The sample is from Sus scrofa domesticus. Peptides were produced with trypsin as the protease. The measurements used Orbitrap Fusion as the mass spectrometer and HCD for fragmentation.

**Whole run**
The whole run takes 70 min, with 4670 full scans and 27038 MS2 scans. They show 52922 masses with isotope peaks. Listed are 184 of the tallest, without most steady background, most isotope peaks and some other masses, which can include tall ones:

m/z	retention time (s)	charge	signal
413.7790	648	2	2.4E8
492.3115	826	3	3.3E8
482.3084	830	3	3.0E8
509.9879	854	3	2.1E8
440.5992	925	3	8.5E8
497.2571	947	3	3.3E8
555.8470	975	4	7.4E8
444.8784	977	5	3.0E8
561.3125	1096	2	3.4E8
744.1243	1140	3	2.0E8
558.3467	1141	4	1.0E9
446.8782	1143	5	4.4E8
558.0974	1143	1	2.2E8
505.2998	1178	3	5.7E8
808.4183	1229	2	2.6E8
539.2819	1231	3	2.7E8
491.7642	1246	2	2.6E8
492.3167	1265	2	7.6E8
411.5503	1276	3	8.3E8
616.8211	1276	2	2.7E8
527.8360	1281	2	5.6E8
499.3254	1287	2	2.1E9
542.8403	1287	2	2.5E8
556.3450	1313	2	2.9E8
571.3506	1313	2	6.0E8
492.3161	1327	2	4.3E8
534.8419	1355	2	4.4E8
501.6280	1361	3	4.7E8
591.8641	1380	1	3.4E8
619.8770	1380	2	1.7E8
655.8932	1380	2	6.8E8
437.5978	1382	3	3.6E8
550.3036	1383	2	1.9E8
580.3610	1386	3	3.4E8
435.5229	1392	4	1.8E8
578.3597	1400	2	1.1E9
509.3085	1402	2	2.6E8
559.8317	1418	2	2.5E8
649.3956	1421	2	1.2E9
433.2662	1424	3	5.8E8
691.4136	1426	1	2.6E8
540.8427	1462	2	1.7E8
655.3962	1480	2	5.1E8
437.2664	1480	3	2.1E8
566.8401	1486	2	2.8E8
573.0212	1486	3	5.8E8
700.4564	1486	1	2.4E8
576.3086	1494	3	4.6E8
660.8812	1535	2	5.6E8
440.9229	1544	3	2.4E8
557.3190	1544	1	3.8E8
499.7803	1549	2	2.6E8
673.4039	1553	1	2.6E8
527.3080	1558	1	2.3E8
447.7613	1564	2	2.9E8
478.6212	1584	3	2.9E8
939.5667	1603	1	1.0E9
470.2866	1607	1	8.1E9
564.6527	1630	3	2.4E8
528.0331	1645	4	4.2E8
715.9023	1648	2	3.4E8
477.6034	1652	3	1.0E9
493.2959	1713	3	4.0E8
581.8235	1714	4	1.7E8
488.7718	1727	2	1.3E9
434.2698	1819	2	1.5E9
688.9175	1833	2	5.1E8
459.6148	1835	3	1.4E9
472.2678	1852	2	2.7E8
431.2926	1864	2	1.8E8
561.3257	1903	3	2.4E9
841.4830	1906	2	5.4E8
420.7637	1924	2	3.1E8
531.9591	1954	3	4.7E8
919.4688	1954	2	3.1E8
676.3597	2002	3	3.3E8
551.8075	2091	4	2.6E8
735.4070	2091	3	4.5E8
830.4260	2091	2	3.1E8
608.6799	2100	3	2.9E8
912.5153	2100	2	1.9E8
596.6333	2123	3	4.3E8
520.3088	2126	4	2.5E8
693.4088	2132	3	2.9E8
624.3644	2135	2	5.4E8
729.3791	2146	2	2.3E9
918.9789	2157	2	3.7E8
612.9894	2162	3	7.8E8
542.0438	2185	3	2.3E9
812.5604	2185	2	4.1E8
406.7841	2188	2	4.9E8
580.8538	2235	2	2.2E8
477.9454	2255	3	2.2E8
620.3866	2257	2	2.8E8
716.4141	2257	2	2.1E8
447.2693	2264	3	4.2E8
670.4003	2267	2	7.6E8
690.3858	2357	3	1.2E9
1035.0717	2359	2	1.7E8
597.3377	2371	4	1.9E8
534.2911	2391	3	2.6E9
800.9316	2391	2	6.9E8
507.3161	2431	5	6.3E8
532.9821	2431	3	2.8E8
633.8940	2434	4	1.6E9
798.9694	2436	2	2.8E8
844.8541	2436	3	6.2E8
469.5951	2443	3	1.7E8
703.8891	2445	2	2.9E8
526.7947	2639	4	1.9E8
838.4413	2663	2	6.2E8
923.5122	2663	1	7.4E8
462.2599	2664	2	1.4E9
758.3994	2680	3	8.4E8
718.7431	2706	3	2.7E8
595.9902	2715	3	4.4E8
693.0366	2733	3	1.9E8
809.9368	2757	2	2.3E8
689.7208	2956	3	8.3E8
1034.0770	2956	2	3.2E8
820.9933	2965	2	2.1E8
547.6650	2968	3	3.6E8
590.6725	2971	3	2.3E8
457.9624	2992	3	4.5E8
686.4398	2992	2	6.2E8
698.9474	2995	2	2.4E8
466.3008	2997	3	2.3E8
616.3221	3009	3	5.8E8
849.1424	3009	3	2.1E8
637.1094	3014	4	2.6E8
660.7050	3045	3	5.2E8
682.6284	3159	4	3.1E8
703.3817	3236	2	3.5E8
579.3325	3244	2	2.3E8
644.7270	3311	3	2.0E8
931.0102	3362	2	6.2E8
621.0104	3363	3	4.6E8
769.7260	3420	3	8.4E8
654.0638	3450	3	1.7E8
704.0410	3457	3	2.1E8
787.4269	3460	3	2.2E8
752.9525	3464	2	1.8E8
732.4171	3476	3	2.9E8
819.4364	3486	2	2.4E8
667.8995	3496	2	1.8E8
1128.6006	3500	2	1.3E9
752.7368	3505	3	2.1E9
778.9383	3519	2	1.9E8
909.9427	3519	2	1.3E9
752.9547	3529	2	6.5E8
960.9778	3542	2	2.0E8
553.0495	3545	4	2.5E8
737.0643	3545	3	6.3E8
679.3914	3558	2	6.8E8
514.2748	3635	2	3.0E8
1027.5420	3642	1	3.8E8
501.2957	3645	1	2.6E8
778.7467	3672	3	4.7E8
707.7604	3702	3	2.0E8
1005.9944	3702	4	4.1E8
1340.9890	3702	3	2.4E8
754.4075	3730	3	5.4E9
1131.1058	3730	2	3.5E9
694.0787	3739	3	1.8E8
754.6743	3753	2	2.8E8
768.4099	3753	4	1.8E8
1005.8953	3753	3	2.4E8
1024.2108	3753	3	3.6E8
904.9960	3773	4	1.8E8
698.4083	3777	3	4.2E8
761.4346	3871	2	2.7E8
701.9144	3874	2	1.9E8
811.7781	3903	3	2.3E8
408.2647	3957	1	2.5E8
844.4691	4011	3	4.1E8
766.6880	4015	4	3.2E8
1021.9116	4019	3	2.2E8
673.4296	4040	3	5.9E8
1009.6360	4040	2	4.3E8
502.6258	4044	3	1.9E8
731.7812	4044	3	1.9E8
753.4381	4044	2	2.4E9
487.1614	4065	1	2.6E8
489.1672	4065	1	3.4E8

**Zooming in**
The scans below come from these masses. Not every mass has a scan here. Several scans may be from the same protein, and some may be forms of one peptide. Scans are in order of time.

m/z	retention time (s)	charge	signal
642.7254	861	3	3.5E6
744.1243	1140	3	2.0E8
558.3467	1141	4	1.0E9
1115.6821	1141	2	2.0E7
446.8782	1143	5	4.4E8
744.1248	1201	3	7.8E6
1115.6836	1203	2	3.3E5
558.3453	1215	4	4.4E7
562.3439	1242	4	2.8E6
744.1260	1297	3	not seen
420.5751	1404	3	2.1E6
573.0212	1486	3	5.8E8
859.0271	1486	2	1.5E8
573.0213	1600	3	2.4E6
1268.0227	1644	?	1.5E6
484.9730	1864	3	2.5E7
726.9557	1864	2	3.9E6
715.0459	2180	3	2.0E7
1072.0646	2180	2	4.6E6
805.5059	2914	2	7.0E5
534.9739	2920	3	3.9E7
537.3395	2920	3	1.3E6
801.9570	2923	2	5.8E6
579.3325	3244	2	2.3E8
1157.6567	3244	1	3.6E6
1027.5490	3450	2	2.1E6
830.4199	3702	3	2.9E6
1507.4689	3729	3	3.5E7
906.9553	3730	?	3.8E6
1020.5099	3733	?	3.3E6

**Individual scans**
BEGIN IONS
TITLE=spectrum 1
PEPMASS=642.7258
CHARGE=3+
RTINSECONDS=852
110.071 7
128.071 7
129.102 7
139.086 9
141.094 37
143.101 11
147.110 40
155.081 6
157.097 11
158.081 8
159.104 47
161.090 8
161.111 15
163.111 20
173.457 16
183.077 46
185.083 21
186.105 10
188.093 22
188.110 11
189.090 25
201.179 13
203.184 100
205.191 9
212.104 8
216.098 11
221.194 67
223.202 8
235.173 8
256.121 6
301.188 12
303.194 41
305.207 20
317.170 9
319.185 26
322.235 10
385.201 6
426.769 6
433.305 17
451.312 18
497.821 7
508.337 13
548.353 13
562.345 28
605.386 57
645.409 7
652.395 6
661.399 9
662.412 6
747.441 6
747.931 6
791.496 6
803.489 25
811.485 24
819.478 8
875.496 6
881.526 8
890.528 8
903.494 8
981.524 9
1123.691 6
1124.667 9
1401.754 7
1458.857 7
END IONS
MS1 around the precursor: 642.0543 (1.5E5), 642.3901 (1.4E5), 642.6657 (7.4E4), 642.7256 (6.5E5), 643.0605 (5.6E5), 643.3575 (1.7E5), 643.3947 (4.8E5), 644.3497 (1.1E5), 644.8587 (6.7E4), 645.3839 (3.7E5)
What each peak is:
y3^2: 303.194
b1: 433.305
y1: 451.312
b3^2: 497.821
y2: 508.337
b4^2: 562.345
y3: 605.386
b6-H2O^2: 652.395
b6^2: 661.399
y8^2: 747.441
y5: 803.489
b4: 1123.691
b8-NH3: 1458.857
Peptide: [+304.2054]-KK[+304.2054]EEPTPGK[+304.2054]
Confidence in the match: medium
Other possibilities: K[+304.2054]K[+304.2054]EEPTPGK[+304.2054] - very low
The site of the modification is ambiguous.
Source protein: Myosin-4 (MYH4, Q9TV62)

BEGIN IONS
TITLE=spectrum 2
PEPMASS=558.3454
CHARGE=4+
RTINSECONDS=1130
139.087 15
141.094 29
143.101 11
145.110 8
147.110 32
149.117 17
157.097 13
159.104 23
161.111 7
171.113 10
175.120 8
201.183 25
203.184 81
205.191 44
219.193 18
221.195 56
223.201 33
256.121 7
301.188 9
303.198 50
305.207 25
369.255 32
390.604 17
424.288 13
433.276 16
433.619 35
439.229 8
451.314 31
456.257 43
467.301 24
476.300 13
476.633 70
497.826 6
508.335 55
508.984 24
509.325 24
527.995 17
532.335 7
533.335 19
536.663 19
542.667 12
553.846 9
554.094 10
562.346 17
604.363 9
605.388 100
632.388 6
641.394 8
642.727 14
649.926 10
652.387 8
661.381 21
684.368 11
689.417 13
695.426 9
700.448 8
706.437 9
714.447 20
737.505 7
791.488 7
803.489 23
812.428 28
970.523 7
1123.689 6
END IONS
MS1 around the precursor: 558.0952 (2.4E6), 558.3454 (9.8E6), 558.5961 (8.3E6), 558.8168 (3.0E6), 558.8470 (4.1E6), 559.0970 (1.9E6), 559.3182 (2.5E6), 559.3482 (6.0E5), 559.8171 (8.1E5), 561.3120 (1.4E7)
What each peak is:
y3^2: 303.198
tag ion: 305.207
b1^2: 369.255
b2^3: 390.604
b3^3: 433.619
y1: 451.314
b4^3: 476.633
y2: 508.335
b5^3: 508.984
b6^3: 542.667
prec-H2O^4: 553.846
prec-NH3^4: 554.094
y3: 605.388
b3^2: 649.926
y4: 706.437
b4^2: 714.447
b1: 737.505
y5: 803.489
Peptide: [+304.2054]-K[+304.2054]K[+304.2054]EEPTPGK[+304.2054]
Confidence in the match: high
Source protein: Myosin-4 (MYH4, Q9TV62)

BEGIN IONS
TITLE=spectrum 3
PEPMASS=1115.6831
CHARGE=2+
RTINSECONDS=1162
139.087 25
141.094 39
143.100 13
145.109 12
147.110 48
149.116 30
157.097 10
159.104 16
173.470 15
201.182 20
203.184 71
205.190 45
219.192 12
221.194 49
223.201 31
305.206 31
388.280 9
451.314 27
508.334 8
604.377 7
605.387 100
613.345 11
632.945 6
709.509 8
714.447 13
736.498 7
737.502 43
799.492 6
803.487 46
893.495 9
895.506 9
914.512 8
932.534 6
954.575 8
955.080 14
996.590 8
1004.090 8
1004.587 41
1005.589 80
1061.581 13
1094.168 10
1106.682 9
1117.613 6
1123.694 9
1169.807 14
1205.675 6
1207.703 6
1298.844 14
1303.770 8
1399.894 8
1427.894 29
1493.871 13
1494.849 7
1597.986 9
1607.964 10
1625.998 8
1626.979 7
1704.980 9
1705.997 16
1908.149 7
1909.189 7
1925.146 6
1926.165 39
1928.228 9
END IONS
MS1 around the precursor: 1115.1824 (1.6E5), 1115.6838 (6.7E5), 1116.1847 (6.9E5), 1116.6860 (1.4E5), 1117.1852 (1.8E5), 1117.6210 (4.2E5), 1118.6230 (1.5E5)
The same neutral mass as scan 2, in a different charge state. The peaks in common include that scan's b1, b4^2, y1, y2, y3 and y5.
What each peak is:
y1: 451.314
y2: 508.334
y3: 605.387
a1: 709.509
b4^2: 714.447
b1: 737.502
y5: 803.487
y6-H2O: 914.512
y6: 932.534
y7: 1061.581
prec-H2O^2: 1106.682
b2: 1169.807
b3: 1298.844
a4: 1399.894
b4: 1427.894
y8: 1493.871
a6: 1597.986
b6-H2O: 1607.964
b6: 1625.998
b7-NH3: 1705.997
Peptide: [+304.2054]-K[+304.2054]K[+304.2054]EEPTPGK[+304.2054]
Confidence in the match: high
Source protein: Myosin-4 (MYH4, Q9TV62)

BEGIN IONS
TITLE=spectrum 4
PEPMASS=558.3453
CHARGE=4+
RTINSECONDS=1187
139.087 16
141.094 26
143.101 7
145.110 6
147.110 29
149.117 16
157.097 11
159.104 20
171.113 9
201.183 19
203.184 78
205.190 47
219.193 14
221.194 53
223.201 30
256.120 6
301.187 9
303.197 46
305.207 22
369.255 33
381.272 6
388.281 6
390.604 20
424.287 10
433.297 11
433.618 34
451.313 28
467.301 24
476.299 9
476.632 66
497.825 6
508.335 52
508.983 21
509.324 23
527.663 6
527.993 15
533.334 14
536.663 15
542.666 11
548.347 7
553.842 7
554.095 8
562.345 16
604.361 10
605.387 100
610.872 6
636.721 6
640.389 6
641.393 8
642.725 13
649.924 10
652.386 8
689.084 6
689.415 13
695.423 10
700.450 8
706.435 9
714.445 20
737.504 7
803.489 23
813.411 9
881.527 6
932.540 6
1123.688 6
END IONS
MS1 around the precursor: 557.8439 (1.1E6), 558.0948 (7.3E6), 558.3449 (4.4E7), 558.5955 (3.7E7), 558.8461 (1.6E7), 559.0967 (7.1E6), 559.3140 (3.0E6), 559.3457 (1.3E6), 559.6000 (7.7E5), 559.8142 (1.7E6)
The same precursor as scan 2. Recurring here: that scan's b5^3, b6^3, y1, y2, y3, y3^2, y4 and y5.
What each peak is:
y3^2: 303.197
tag ion: 305.207
b1^2: 369.255
b2^3: 390.604
b3^3: 433.618
y1: 451.313
b4^3: 476.632
y2: 508.335
b5^3: 508.983
b6^3: 542.666
prec-H2O^4: 553.842
prec-NH3^4: 554.095
internal-K[+304.2054]E: 562.345
y3: 605.387
b3^2: 649.924
y4: 706.435
b4^2: 714.445
b1: 737.504
y5: 803.489
b8-H2O^2: 881.527
Peptide: [+304.2054]-K[+304.2054]K[+304.2054]EEPTPGK[+304.2054]
Confidence in the match: high
Source protein: Myosin-4 (MYH4, Q9TV62)

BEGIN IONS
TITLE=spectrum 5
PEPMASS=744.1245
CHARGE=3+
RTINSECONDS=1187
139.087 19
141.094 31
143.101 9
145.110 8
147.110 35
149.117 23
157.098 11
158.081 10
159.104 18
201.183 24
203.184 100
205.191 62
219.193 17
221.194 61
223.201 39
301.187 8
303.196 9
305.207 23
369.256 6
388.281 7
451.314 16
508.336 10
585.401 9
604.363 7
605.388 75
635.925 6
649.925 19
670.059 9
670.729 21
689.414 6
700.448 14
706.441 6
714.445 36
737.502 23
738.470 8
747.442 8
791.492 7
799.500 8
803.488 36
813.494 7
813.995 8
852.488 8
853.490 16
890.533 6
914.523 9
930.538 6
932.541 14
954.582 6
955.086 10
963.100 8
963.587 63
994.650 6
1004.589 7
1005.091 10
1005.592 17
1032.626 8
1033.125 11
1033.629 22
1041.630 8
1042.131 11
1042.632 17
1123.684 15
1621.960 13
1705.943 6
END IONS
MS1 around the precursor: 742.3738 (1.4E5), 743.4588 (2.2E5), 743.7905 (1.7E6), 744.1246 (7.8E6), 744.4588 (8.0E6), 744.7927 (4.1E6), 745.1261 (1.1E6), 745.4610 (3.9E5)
The same neutral mass as scan 3, at another charge and at about the same time. Recurring here: scan 3's b1, b4^2, y1, y2, y3 and y5.
What each peak is:
y3^2: 303.196
tag ion: 305.207
b1^2: 369.256
y1: 451.314
y2: 508.336
b2^2: 585.401
y3: 605.388
b3^2: 649.925
y4-NH3: 689.414
y4: 706.441
b4^2: 714.445
b1: 737.502
y8^2: 747.442
y5: 803.488
b6^2: 813.494
b6^2 iso1: 813.995
b8^2: 890.533
y6-H2O: 914.523
Peptide: [+304.2054]-K[+304.2054]K[+304.2054]EEPTPGK[+304.2054]
Confidence in the match: high
Source protein: Myosin-4 (MYH4, Q9TV62)

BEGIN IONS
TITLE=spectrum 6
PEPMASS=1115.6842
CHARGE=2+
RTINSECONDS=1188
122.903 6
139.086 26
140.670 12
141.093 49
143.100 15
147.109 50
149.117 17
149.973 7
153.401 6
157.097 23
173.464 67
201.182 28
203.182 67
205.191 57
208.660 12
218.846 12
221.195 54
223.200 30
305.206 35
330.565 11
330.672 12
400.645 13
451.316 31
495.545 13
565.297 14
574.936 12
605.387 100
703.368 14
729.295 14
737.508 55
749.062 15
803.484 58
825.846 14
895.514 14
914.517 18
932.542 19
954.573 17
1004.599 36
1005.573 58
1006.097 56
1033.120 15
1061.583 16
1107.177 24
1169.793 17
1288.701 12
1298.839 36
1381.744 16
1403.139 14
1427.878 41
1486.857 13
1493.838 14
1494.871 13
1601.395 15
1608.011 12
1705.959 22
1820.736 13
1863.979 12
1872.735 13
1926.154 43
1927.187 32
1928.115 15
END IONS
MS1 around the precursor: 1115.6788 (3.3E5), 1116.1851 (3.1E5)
The same neutral mass as scan 2, in a different charge state. Shared peaks include that scan's b1, y1, y3 and y5.
What each peak is:
y1: 451.316
y3: 605.387
b1: 737.508
y5: 803.484
y6-H2O: 914.517
y6: 932.542
y7: 1061.583
prec-NH3^2: 1107.177
b2: 1169.793
b3: 1298.839
b4: 1427.878
y8: 1493.838
b6-H2O: 1608.011
Peptide: [+304.2054]-K[+304.2054]K[+304.2054]EEPTPGK[+304.2054]
Confidence in the match: high
Source protein: Myosin-4 (MYH4, Q9TV62)

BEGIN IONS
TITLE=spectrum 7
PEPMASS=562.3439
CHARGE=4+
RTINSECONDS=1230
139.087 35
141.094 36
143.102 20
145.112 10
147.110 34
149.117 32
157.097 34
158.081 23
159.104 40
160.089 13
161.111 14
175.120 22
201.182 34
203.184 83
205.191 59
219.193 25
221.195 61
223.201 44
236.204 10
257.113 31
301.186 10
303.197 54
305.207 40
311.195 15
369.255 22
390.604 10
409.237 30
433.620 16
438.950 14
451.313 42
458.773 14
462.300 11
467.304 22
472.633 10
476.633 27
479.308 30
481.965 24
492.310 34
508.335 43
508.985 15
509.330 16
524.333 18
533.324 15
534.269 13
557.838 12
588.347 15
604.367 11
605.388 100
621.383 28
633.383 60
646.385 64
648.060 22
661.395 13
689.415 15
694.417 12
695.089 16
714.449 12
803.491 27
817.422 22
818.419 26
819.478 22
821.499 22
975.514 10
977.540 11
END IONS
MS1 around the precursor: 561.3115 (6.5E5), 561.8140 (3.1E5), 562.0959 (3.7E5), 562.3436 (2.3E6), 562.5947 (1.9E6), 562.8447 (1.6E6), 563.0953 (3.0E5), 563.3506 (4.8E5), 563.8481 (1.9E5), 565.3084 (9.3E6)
What each peak is:
y3^2: 303.197
tag ion: 305.207
b1^2: 369.255
b2^3: 390.604
b3^3: 433.620
y1: 451.313
b4^3: 476.633
y2: 508.335
prec-H2O^4: 557.838
y3: 605.388
y4-NH3: 689.415
b4^2: 714.449
y5: 819.478
b6^2: 821.499
Peptide: [+304.2054]-K[+304.2054]K[+304.2054]EEP[+15.9949]TPGK[+304.2054]
Confidence in the match: low
Other possibilities: [+304.2054]-K[+304.2054]K[+304.2054]EEPTP[+15.9949]GK[+304.2054] - very low
The site of the modification is ambiguous.
Source protein: Myosin-4 (MYH4, Q9TV62), if the peptide is right

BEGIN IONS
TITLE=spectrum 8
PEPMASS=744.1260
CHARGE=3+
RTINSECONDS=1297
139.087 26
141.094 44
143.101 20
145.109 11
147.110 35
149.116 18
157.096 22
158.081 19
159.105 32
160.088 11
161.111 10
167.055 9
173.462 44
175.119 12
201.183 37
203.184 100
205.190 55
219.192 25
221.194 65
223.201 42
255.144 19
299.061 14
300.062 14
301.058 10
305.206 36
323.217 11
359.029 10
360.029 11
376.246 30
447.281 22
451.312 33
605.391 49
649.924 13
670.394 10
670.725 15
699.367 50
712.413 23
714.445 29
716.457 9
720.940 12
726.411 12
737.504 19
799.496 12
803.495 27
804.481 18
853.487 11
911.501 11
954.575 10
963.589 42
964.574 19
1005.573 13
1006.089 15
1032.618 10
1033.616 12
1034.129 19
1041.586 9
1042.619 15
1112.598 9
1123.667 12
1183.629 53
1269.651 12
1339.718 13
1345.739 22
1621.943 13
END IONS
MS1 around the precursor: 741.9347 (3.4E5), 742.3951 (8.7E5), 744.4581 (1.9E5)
Same neutral mass as scan 6, at another charge, but 2 min later. Recurring here: scan 6's b1, y1 and y3.
What each peak is:
y1: 451.312
y3: 605.391
b3^2: 649.924
b4^2: 714.445
b1: 737.504
b6-H2O^2: 804.481
Peptide: [+304.2054]-K[+304.2054]K[+304.2054]EEPTPGK[+304.2054]
Confidence in the match: fairly high
Source protein: Myosin-4 (MYH4, Q9TV62)

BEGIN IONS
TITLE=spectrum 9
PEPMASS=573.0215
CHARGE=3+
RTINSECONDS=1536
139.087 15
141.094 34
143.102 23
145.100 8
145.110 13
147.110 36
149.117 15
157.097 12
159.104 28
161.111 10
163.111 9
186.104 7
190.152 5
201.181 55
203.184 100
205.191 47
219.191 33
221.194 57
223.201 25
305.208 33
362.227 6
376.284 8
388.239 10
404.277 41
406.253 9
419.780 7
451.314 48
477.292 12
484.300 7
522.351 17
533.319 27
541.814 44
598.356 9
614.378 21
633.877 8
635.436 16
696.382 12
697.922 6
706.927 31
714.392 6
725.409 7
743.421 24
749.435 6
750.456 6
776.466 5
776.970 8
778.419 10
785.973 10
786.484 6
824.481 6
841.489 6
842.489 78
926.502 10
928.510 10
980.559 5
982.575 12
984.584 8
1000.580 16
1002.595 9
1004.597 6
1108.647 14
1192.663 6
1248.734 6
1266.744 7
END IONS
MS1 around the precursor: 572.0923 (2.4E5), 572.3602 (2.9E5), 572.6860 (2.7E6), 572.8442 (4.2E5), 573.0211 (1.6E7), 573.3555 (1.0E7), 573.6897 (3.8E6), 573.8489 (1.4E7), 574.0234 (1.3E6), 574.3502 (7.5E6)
What each peak is:
tag ion: 305.208
b1: 406.253
b2^2: 419.780
y1: 451.314
b3^2: 484.300
y2: 522.351
b4^2: 541.814
b5^2: 598.356
b6^2: 633.877
y3: 635.436
y4: 750.456
b6-H2O: 1248.734
b6: 1266.744
Peptide: [+304.2054]-TK[+304.2054]EDLAK[+304.2054]
Confidence in the match: fairly high
Source protein: Myosin-4 (MYH4, Q9TV62)

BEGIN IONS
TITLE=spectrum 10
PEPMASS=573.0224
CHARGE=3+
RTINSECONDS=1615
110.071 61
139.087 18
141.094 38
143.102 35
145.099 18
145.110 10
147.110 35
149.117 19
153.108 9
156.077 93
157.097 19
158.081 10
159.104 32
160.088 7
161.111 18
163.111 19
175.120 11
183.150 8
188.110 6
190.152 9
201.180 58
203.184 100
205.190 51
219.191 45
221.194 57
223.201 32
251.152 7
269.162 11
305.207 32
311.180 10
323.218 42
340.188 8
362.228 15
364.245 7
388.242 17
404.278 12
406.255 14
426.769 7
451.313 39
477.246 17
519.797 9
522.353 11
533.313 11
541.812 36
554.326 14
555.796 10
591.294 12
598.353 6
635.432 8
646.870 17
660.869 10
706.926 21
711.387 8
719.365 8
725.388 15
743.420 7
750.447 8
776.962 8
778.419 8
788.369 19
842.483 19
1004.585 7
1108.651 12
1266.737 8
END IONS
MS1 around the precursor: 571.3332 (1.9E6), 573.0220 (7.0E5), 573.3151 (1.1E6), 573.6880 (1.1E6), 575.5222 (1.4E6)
The same precursor as scan 9. Shared peaks include scan 9's b1, b4^2, b5^2, b6, y1, y2 and y3.
What each peak is:
tag ion: 305.207
b1: 406.255
y1: 451.313
y2: 522.353
b4^2: 541.812
b5^2: 598.353
y3: 635.432
b6: 1266.737
Peptide: [+304.2054]-TK[+304.2054]EDLAK[+304.2054]
Confidence in the match: low
Source protein: Myosin-4 (MYH4, Q9TV62), if the peptide is right

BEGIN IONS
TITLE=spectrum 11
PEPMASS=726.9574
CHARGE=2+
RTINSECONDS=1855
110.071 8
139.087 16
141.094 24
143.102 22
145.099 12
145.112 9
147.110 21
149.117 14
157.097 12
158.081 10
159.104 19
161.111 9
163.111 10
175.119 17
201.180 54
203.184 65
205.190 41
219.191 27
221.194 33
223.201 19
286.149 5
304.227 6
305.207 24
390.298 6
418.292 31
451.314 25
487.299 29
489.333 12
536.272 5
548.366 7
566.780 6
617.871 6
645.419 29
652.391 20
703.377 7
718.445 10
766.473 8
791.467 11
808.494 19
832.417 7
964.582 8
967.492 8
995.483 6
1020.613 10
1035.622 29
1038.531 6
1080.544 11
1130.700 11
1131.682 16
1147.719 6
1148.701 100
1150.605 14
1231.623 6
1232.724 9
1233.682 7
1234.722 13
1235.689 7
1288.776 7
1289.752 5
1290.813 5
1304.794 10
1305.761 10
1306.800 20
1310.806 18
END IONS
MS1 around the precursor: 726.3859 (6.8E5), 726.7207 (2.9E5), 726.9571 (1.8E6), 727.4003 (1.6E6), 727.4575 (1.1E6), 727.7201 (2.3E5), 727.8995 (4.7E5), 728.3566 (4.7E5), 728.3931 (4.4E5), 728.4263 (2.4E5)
What each peak is:
a1: 390.298
b1: 418.292
y1: 451.314
b2: 489.333
y2: 548.366
y3: 645.419
b3: 652.391
prec-NH3^2: 718.445
b4-NH3: 791.467
b4: 808.494
y5: 964.582
y6: 1035.622
Peptide: [+304.2054]-LAYRPPK[+304.2054]
Confidence in the match: high
Source protein: Cytochrome c1, heme protein, mitochondrial (CYC1, A0A287AZF9)

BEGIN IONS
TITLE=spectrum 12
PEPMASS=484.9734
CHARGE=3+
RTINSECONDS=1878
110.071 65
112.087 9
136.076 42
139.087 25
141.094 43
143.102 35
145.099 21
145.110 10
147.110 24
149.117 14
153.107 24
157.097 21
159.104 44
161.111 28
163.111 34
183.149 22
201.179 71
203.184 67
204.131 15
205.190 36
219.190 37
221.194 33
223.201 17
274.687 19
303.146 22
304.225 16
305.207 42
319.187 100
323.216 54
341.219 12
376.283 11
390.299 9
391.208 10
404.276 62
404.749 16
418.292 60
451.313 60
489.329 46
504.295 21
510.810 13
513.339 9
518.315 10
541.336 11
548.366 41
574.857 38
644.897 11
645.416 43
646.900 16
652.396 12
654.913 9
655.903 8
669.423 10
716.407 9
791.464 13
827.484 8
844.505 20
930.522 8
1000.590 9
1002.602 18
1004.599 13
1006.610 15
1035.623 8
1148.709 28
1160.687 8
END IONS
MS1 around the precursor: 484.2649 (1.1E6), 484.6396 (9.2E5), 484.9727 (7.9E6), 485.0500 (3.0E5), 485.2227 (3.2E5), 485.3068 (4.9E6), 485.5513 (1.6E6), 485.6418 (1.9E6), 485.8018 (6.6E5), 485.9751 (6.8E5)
The same neutral mass as scan 11, at another charge and at about the same time. Shared peaks include that scan's b1, b2, b3, y1, y2, y3 and y6.
What each peak is:
imm(R-NH3): 112.087
imm(Y): 136.076
y2^2: 274.687
y3^2: 323.216
a1: 390.299
internal-AYR: 391.208
b4^2: 404.749
b1: 418.292
y1: 451.313
b2: 489.329
y6^2: 518.315
y2: 548.366
y3: 645.416
b3: 652.396
b4-NH3: 791.464
b6: 1002.602
y6: 1035.623
Peptide: [+304.2054]-LAYRPPK[+304.2054]
Confidence in the match: high
Source protein: Cytochrome c1, heme protein, mitochondrial (CYC1, A0A287AZF9)

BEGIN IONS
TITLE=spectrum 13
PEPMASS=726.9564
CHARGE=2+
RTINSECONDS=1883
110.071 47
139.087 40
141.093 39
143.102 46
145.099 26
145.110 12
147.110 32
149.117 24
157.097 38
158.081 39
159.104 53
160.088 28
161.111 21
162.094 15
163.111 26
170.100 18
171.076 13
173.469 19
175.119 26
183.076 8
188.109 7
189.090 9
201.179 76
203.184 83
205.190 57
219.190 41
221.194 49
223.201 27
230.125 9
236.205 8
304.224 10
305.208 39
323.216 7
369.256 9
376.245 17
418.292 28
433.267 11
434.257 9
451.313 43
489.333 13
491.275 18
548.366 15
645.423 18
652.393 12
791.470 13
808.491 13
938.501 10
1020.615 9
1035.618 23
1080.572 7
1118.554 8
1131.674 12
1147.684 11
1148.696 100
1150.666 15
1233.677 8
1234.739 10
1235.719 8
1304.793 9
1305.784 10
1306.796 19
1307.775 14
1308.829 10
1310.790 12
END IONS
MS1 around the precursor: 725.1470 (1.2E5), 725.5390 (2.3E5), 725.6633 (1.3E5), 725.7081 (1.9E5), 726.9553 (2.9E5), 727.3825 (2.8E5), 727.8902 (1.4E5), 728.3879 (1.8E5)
The same neutral mass as scan 12, in a different charge state and at about the same time. Shared peaks include scan 12's b1, b2, b3, y1, y2, y3 and y6.
What each peak is:
tag ion: 305.208
b1: 418.292
y1: 451.313
b2: 489.333
y2: 548.366
y3: 645.423
b3: 652.393
b4-NH3: 791.470
b4: 808.491
y6: 1035.618
Peptide: [+304.2054]-LAYRPPK[+304.2054]
Confidence in the match: fairly high
Source protein: Cytochrome c1, heme protein, mitochondrial (CYC1, A0A287AZF9)

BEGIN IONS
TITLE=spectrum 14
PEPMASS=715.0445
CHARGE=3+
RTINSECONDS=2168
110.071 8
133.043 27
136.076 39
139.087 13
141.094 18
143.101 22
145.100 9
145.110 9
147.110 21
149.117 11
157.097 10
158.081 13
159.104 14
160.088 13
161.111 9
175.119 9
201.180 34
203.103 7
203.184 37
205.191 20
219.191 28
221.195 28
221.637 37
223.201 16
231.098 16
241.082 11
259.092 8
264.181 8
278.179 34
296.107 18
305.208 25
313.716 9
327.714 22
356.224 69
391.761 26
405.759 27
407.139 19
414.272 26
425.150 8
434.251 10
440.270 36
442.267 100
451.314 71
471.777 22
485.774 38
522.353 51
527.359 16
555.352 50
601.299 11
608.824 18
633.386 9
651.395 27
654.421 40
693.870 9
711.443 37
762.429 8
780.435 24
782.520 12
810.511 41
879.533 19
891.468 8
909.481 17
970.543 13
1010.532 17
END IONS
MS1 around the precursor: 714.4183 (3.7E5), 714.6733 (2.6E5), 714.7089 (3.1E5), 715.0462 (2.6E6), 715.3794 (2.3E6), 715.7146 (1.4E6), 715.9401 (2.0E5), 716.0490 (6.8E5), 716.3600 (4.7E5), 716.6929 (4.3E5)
What each peak is:
imm(H): 110.071
imm(C(cam)): 133.043
imm(Y): 136.076
internal-VG: 157.097
internal-TE-CO: 203.103
b1^2: 221.637
internal-TE: 231.098
internal-EE-H2O: 241.082
internal-EE: 259.092
b2^2: 278.179
b3^2: 327.714
b4^2: 356.224
b5^2: 405.759
a1: 414.272
b1: 442.267
y1: 451.314
b6^2: 485.774
y2: 522.353
a2: 527.359
b2: 555.352
b8-H2O^2: 608.824
y3-H2O: 633.386
y3: 651.395
b3: 654.421
b4: 711.443
y4-H2O: 762.429
y4: 780.435
a5: 782.520
b5: 810.511
y5-H2O: 891.468
y5: 909.481
b6: 970.543
y6: 1010.532
Peptide: [+304.2054]-HLVGVC[+57.0215]YTEEEAK[+304.2054]
Confidence in the match: high
Source protein: Cytochrome c1, heme protein, mitochondrial (CYC1, A0A287AZF9)

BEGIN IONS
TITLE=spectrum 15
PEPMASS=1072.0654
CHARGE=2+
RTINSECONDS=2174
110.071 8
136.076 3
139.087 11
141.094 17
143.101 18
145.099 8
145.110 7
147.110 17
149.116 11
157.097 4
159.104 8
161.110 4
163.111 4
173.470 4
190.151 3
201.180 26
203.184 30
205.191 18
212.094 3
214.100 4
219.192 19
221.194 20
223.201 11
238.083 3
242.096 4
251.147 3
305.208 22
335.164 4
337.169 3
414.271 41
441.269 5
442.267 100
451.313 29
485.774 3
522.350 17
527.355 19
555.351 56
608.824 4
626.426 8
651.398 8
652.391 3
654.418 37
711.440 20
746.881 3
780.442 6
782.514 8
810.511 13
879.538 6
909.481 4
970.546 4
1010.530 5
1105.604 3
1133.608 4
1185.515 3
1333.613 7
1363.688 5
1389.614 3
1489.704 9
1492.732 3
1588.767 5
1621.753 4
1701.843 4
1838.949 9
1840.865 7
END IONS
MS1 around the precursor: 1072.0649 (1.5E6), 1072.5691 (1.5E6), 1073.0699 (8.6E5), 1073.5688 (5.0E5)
The same neutral mass as scan 14, at another charge and at about the same time. Shared peaks include that scan's b6, b6^2, y1, y2, y3, y4, y5 and y6.
What each peak is:
imm(H): 110.071
imm(Y): 136.076
internal-VG: 157.097
tag ion: 305.208
a1: 414.271
b1: 442.267
y1: 451.313
b6^2: 485.774
y2: 522.350
a2: 527.355
b2: 555.351
b8-H2O^2: 608.824
a3: 626.426
y3: 651.398
b3: 654.418
b4: 711.440
b10^2: 746.881
y4: 780.442
a5: 782.514
b5: 810.511
y5: 909.481
b6: 970.546
y6: 1010.530
a7: 1105.604
b7: 1133.608
y8: 1333.613
b9: 1363.688
y10: 1489.704
b10: 1492.732
y11: 1588.767
b11: 1621.753
y12: 1701.843
Peptide: [+304.2054]-HLVGVC[+57.0215]YTEEEAK[+304.2054]
Confidence in the match: high
Source protein: Cytochrome c1, heme protein, mitochondrial (CYC1, A0A287AZF9)

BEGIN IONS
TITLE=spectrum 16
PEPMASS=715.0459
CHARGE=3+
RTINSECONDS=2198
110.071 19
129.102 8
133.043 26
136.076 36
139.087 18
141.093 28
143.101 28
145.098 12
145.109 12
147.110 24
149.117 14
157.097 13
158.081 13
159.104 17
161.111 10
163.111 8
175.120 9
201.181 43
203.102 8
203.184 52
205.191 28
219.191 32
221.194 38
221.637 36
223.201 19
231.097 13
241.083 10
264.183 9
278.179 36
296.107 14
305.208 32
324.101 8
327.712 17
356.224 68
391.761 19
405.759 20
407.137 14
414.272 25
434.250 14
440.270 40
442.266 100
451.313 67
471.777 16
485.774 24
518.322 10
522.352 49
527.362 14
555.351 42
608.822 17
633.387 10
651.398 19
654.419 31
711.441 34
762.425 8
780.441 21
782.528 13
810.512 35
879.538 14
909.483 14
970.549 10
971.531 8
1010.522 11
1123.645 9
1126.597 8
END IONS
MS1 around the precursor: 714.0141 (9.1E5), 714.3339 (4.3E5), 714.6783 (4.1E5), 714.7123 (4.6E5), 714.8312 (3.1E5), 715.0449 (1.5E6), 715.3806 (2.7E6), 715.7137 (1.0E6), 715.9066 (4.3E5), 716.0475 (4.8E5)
The same neutral mass as scan 15, in a different charge state and at about the same time. Recurring here: that scan's b6, b6^2, y1, y2, y3, y4, y5 and y6.
What each peak is:
imm(H): 110.071
internal-VG-CO: 129.102
imm(C(cam)): 133.043
imm(Y): 136.076
internal-VG: 157.097
internal-TE-CO: 203.102
b1^2: 221.637
internal-TE: 231.097
b2^2: 278.179
internal-C[+57.0215]Y-CO: 296.107
internal-C[+57.0215]Y: 324.101
b3^2: 327.712
b4^2: 356.224
b5^2: 405.759
a1: 414.272
b1: 442.266
y1: 451.313
b6^2: 485.774
y2: 522.352
a2: 527.362
b2: 555.351
b8-H2O^2: 608.822
y3-H2O: 633.387
y3: 651.398
b3: 654.419
b4: 711.441
y4-H2O: 762.425
y4: 780.441
b5: 810.512
y5: 909.483
b6: 970.549
y6: 1010.522
Peptide: [+304.2054]-HLVGVC[+57.0215]YTEEEAK[+304.2054]
Confidence in the match: high
Source protein: Cytochrome c1, heme protein, mitochondrial (CYC1, A0A287AZF9)

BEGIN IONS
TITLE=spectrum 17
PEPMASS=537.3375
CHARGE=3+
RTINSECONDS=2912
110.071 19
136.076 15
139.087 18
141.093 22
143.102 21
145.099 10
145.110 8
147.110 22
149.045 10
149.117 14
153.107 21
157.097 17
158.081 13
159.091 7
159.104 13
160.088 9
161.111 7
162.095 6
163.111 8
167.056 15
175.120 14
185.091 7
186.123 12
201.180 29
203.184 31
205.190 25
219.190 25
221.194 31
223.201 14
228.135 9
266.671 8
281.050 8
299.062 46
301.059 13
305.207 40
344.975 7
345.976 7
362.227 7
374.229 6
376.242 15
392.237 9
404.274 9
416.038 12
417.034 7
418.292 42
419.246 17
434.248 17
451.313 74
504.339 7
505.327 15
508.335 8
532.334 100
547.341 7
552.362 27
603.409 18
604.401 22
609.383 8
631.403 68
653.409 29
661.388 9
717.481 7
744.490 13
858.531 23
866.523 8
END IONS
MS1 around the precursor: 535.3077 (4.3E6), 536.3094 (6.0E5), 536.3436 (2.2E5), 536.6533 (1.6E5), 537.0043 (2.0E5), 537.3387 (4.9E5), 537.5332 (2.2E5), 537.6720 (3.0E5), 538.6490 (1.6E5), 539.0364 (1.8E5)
What each peak is:
b1: 418.292
y1: 451.313
a2: 504.339
b2: 532.334
y2: 552.362
a3: 603.409
b3: 631.403
y3: 653.409
b4: 744.490
b5: 858.531
y5: 866.523
Peptide: [+304.2054]-INVINVTTK[+304.2054]
Confidence in the match: high
Source protein: Eukaryotic translation initiation factor 2A (EIF2A, A0A4X1SYV6)

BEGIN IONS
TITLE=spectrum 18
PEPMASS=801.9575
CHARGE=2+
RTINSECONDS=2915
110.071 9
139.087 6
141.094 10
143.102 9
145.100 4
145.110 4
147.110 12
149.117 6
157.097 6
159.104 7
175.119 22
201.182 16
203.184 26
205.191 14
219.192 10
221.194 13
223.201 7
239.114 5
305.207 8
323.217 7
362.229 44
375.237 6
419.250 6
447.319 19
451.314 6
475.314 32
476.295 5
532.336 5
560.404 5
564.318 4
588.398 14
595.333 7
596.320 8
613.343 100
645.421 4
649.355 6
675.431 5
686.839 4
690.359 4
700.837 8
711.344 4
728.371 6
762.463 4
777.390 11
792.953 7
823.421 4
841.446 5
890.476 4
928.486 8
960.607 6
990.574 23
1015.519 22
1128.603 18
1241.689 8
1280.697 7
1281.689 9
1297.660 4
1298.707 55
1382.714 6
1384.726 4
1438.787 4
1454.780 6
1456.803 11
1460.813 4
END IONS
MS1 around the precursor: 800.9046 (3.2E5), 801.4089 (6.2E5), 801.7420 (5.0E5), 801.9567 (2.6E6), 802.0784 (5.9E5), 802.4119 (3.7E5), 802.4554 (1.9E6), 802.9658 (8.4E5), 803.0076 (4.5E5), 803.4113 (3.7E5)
What each peak is:
imm(H): 110.071
y1: 175.119
internal-HT: 239.114
b1: 362.229
y3: 375.237
a2: 447.319
b2: 475.314
a3: 560.404
b8^2: 564.318
b3: 588.398
y5-H2O: 595.333
y5-NH3: 596.320
y5: 613.343
b10-H2O^2: 649.355
b4: 675.431
y6-NH3: 711.344
y6: 728.371
b5: 762.463
prec-H2O^2: 792.953
y7: 841.446
y8: 928.486
b7: 990.574
y9: 1015.519
y10: 1128.603
y11: 1241.689
Peptide: [+304.2054]-GLLSSLDHTSIR
Confidence in the match: high
Source protein: Cytochrome c1, heme protein, mitochondrial (CYC1, A0A287AZF9)

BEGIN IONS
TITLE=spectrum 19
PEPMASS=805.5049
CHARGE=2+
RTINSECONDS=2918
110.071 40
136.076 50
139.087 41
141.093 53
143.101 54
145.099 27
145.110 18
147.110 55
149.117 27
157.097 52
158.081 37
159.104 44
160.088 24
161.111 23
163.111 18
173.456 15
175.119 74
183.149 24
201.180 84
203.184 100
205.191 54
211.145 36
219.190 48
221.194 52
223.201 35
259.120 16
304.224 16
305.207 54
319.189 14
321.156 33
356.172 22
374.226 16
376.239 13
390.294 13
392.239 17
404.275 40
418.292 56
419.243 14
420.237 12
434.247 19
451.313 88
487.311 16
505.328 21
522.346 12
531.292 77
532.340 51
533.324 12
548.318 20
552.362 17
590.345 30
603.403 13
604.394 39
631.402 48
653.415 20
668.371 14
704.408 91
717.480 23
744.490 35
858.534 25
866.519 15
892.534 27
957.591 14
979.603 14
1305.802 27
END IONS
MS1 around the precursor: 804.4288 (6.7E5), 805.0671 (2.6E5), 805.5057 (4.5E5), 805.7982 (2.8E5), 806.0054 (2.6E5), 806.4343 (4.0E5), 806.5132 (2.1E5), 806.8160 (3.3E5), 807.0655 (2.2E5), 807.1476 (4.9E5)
Same neutral mass as scan 17, in a different charge state and at about the same time. The peaks in common include that scan's b2, b3, b4, b5, y1, y2, y3 and y5.
What each peak is:
a1: 390.294
b1: 418.292
y1: 451.313
b2: 532.340
y2: 552.362
a3: 603.403
b3: 631.402
y3: 653.415
b4: 744.490
b5: 858.534
y5: 866.519
b6: 957.591
y6: 979.603
Peptide: [+304.2054]-INVINVTTK[+304.2054]
Confidence in the match: high
Source protein: Eukaryotic translation initiation factor 2A (EIF2A, A0A4X1SYV6)

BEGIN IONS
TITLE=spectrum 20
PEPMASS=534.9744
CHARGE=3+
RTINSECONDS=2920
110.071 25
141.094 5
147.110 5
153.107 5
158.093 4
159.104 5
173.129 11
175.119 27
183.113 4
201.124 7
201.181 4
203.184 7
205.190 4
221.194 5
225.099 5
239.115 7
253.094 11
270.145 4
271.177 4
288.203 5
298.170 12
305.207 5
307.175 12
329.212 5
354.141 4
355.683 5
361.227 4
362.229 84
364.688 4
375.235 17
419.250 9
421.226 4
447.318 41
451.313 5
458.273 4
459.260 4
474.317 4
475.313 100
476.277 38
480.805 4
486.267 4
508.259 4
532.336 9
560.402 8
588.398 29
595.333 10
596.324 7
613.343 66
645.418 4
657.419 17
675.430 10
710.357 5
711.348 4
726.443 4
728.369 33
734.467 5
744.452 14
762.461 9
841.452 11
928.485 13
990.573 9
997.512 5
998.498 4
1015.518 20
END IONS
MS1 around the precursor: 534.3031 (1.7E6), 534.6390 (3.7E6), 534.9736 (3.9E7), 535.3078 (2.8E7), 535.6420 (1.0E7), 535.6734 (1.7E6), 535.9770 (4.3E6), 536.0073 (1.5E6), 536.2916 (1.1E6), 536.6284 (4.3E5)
Same neutral mass as scan 18, in a different charge state and at about the same time. The peaks in common include that scan's b7, y1, y3, y5, y6, y7, y8 and y9.
What each peak is:
imm(H): 110.071
y1-NH3: 158.093
internal-LS-CO: 173.129
y1: 175.119
internal-LS-H2O: 183.113
internal-LS: 201.124
internal-DH-CO: 225.099
internal-HT: 239.115
internal-DH: 253.094
y2-NH3: 271.177
y2: 288.203
y5-H2O^2: 298.170
y5^2: 307.175
internal-DHT: 354.141
y6-H2O^2: 355.683
b1: 362.229
y6^2: 364.688
y3: 375.235
y7^2: 421.226
a2: 447.318
y4-H2O: 458.273
y4-NH3: 459.260
b2: 475.313
y4: 476.277
y9^2: 508.259
a3: 560.402
b3: 588.398
y5-H2O: 595.333
y5-NH3: 596.324
y5: 613.343
b4-H2O: 657.419
b4: 675.430
y6-H2O: 710.357
y6-NH3: 711.348
y6: 728.369
a5: 734.467
b5-H2O: 744.452
b5: 762.461
y7: 841.452
y8: 928.485
b7: 990.573
y9-H2O: 997.512
y9-NH3: 998.498
y9: 1015.518
Peptide: [+304.2054]-GLLSSLDHTSIR
Confidence in the match: high
Source protein: Cytochrome c1, heme protein, mitochondrial (CYC1, A0A287AZF9)

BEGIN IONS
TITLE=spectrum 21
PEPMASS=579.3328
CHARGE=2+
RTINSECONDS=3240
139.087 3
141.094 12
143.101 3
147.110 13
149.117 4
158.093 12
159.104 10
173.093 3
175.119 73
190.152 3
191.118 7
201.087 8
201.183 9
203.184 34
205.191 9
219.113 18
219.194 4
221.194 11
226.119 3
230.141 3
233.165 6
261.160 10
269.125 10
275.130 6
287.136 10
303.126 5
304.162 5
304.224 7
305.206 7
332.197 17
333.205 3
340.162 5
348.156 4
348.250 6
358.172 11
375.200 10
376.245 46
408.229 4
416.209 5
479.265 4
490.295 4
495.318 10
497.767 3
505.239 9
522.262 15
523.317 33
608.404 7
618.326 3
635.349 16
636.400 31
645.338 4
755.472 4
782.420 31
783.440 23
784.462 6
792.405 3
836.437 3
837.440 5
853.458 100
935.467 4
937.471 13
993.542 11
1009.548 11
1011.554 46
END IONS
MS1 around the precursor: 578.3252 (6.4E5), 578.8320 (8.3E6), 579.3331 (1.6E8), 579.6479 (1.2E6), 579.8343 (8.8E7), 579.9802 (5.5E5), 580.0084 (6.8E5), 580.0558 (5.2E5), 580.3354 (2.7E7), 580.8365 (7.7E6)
What each peak is:
y1-NH3: 158.093
internal-AE-CO: 173.093
y1: 175.119
internal-FA-CO: 191.118
internal-AE: 201.087
internal-FA: 219.113
internal-FL-CO: 233.165
internal-FL: 261.160
y2-NH3: 287.136
y2: 304.162
internal-LFA: 332.197
internal-FAE: 348.156
a1: 348.250
y3-NH3: 358.172
y3: 375.200
b1: 376.245
internal-FLF: 408.229
internal-FLFA: 479.265
a2: 495.318
y4-NH3: 505.239
y4: 522.262
b2: 523.317
a3: 608.404
y5-NH3: 618.326
y5: 635.349
b3: 636.400
y6: 782.420
Peptide: [+304.2054]-AFLFAER
Confidence in the match: high
Source protein: Myosin-4 (MYH4, Q9TV62)

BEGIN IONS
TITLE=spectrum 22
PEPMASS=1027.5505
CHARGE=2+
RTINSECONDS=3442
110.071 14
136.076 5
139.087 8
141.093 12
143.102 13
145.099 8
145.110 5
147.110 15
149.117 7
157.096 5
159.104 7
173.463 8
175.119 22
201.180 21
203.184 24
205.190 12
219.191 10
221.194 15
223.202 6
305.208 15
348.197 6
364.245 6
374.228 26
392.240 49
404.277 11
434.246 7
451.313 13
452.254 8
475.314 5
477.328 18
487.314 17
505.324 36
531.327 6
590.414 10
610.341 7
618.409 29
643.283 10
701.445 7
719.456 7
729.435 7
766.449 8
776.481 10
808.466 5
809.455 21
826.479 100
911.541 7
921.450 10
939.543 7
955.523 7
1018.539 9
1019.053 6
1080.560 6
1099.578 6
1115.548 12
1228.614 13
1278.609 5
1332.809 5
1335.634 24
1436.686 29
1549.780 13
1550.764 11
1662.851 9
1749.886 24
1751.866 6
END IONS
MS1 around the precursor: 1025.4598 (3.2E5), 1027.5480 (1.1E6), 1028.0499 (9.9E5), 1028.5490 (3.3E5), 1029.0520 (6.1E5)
What each peak is:
imm(Y): 136.076
internal-GV: 157.096
y1: 175.119
a1: 364.245
b1: 392.240
a2: 477.328
b2-H2O: 487.314
b2: 505.324
y5: 531.327
a3: 590.414
b3: 618.409
b4-H2O: 701.445
b4: 719.456
y7: 729.435
b5: 776.481
y8-H2O: 808.466
y8-NH3: 809.455
y8: 826.479
b6: 939.543
y9: 955.523
prec-H2O^2: 1018.539
prec-NH3^2: 1019.053
b7: 1099.578
y10: 1115.548
b8: 1228.614
y11: 1278.609
y12: 1335.634
y13: 1436.686
y14: 1549.780
y15: 1662.851
Peptide: [+304.2054]-SLLTGYC[+57.0215]EPPTGVSLR
Confidence in the match: high
Source protein: Cytochrome c1, heme protein, mitochondrial (CYC1, A0A287AZF9)

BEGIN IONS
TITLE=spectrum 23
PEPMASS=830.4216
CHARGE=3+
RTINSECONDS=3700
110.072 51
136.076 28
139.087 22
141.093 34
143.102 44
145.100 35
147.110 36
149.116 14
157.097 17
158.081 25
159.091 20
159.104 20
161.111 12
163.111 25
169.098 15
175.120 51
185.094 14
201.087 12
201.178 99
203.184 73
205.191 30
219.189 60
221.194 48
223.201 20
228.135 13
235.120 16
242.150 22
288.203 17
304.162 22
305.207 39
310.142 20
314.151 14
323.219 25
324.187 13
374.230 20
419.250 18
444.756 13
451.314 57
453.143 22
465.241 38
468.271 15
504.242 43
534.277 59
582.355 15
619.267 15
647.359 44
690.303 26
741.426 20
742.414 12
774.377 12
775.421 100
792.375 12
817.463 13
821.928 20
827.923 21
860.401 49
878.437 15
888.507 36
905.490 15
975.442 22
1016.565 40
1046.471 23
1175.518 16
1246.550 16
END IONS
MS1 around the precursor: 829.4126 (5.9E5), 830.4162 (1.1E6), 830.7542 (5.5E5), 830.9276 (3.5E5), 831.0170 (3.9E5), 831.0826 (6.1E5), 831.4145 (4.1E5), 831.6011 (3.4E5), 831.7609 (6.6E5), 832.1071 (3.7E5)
What each peak is:
y1: 175.120
internal-GLA: 242.150
y2: 304.162
y5^2: 310.142
b1: 419.250
y4: 504.242
b2: 534.277
y5: 619.267
b3: 647.359
y6: 690.303
b4: 775.421
y15-H2O^2: 792.375
y8: 860.401
b5: 888.507
y9: 975.442
b6: 1016.565
y10: 1046.471
y11: 1175.518
y12: 1246.550
Peptide: [+304.2054]-NDLQLQVQAEADGLADAEER
Confidence in the match: high
Source protein: Myosin-4 (MYH4, Q9TV62)

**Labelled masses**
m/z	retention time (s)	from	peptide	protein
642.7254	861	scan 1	[+304.2054]-KK[+304.2054]EEPTPGK[+304.2054] (site uncertain)	MYH4
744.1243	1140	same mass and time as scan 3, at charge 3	[+304.2054]-K[+304.2054]K[+304.2054]EEPTPGK[+304.2054]	MYH4
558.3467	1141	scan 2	[+304.2054]-K[+304.2054]K[+304.2054]EEPTPGK[+304.2054]	MYH4
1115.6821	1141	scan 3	[+304.2054]-K[+304.2054]K[+304.2054]EEPTPGK[+304.2054]	MYH4
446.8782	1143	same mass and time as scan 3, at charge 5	[+304.2054]-K[+304.2054]K[+304.2054]EEPTPGK[+304.2054]	MYH4
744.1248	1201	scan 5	[+304.2054]-K[+304.2054]K[+304.2054]EEPTPGK[+304.2054]	MYH4
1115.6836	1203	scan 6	[+304.2054]-K[+304.2054]K[+304.2054]EEPTPGK[+304.2054]	MYH4
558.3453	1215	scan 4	[+304.2054]-K[+304.2054]K[+304.2054]EEPTPGK[+304.2054]	MYH4
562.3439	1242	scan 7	[+304.2054]-K[+304.2054]K[+304.2054]EEP[+15.9949]TPGK[+304.2054] (only a guess)	MYH4, if the peptide is right
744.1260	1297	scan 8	[+304.2054]-K[+304.2054]K[+304.2054]EEPTPGK[+304.2054]	MYH4
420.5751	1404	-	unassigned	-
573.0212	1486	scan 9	[+304.2054]-TK[+304.2054]EDLAK[+304.2054]	MYH4
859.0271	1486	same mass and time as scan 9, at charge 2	[+304.2054]-TK[+304.2054]EDLAK[+304.2054]	MYH4
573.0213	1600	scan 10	[+304.2054]-TK[+304.2054]EDLAK[+304.2054] (uncertain)	MYH4, if the peptide is right
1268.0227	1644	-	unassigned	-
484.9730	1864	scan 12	[+304.2054]-LAYRPPK[+304.2054]	CYC1
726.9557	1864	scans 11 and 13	[+304.2054]-LAYRPPK[+304.2054]	CYC1
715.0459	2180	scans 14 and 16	[+304.2054]-HLVGVC[+57.0215]YTEEEAK[+304.2054]	CYC1
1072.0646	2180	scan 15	[+304.2054]-HLVGVC[+57.0215]YTEEEAK[+304.2054]	CYC1
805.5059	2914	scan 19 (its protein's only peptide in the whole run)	[+304.2054]-INVINVTTK[+304.2054]	EIF2A (rests on one peptide)
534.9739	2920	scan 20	[+304.2054]-GLLSSLDHTSIR	CYC1
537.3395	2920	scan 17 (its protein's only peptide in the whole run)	[+304.2054]-INVINVTTK[+304.2054]	EIF2A (rests on one peptide)
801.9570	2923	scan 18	[+304.2054]-GLLSSLDHTSIR	CYC1
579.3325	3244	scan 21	[+304.2054]-AFLFAER	MYH4
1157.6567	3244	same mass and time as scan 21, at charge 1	[+304.2054]-AFLFAER	MYH4
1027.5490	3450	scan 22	[+304.2054]-SLLTGYC[+57.0215]EPPTGVSLR	CYC1
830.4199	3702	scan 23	[+304.2054]-NDLQLQVQAEADGLADAEER	MYH4
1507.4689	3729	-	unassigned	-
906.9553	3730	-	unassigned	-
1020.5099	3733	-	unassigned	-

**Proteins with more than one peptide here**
- Scans 1, 2, 3, 4, 5, 6, 8, 9, 21 and 23: 4 peptides of Myosin-4 (MYH4, Q9TV62). These scans cover residues 206-214, 621-627, 861-867 and 887-906 of its 1937 residues. Scans 7 and 10 may belong here too.
- Scans 11, 12, 13, 14, 15, 16, 18, 20 and 22: 4 peptides of Cytochrome c1, heme protein, mitochondrial (CYC1, A0A287AZF9). These scans cover residues 101-112, 135-147, 214-229 and 320-326 of its 326 residues.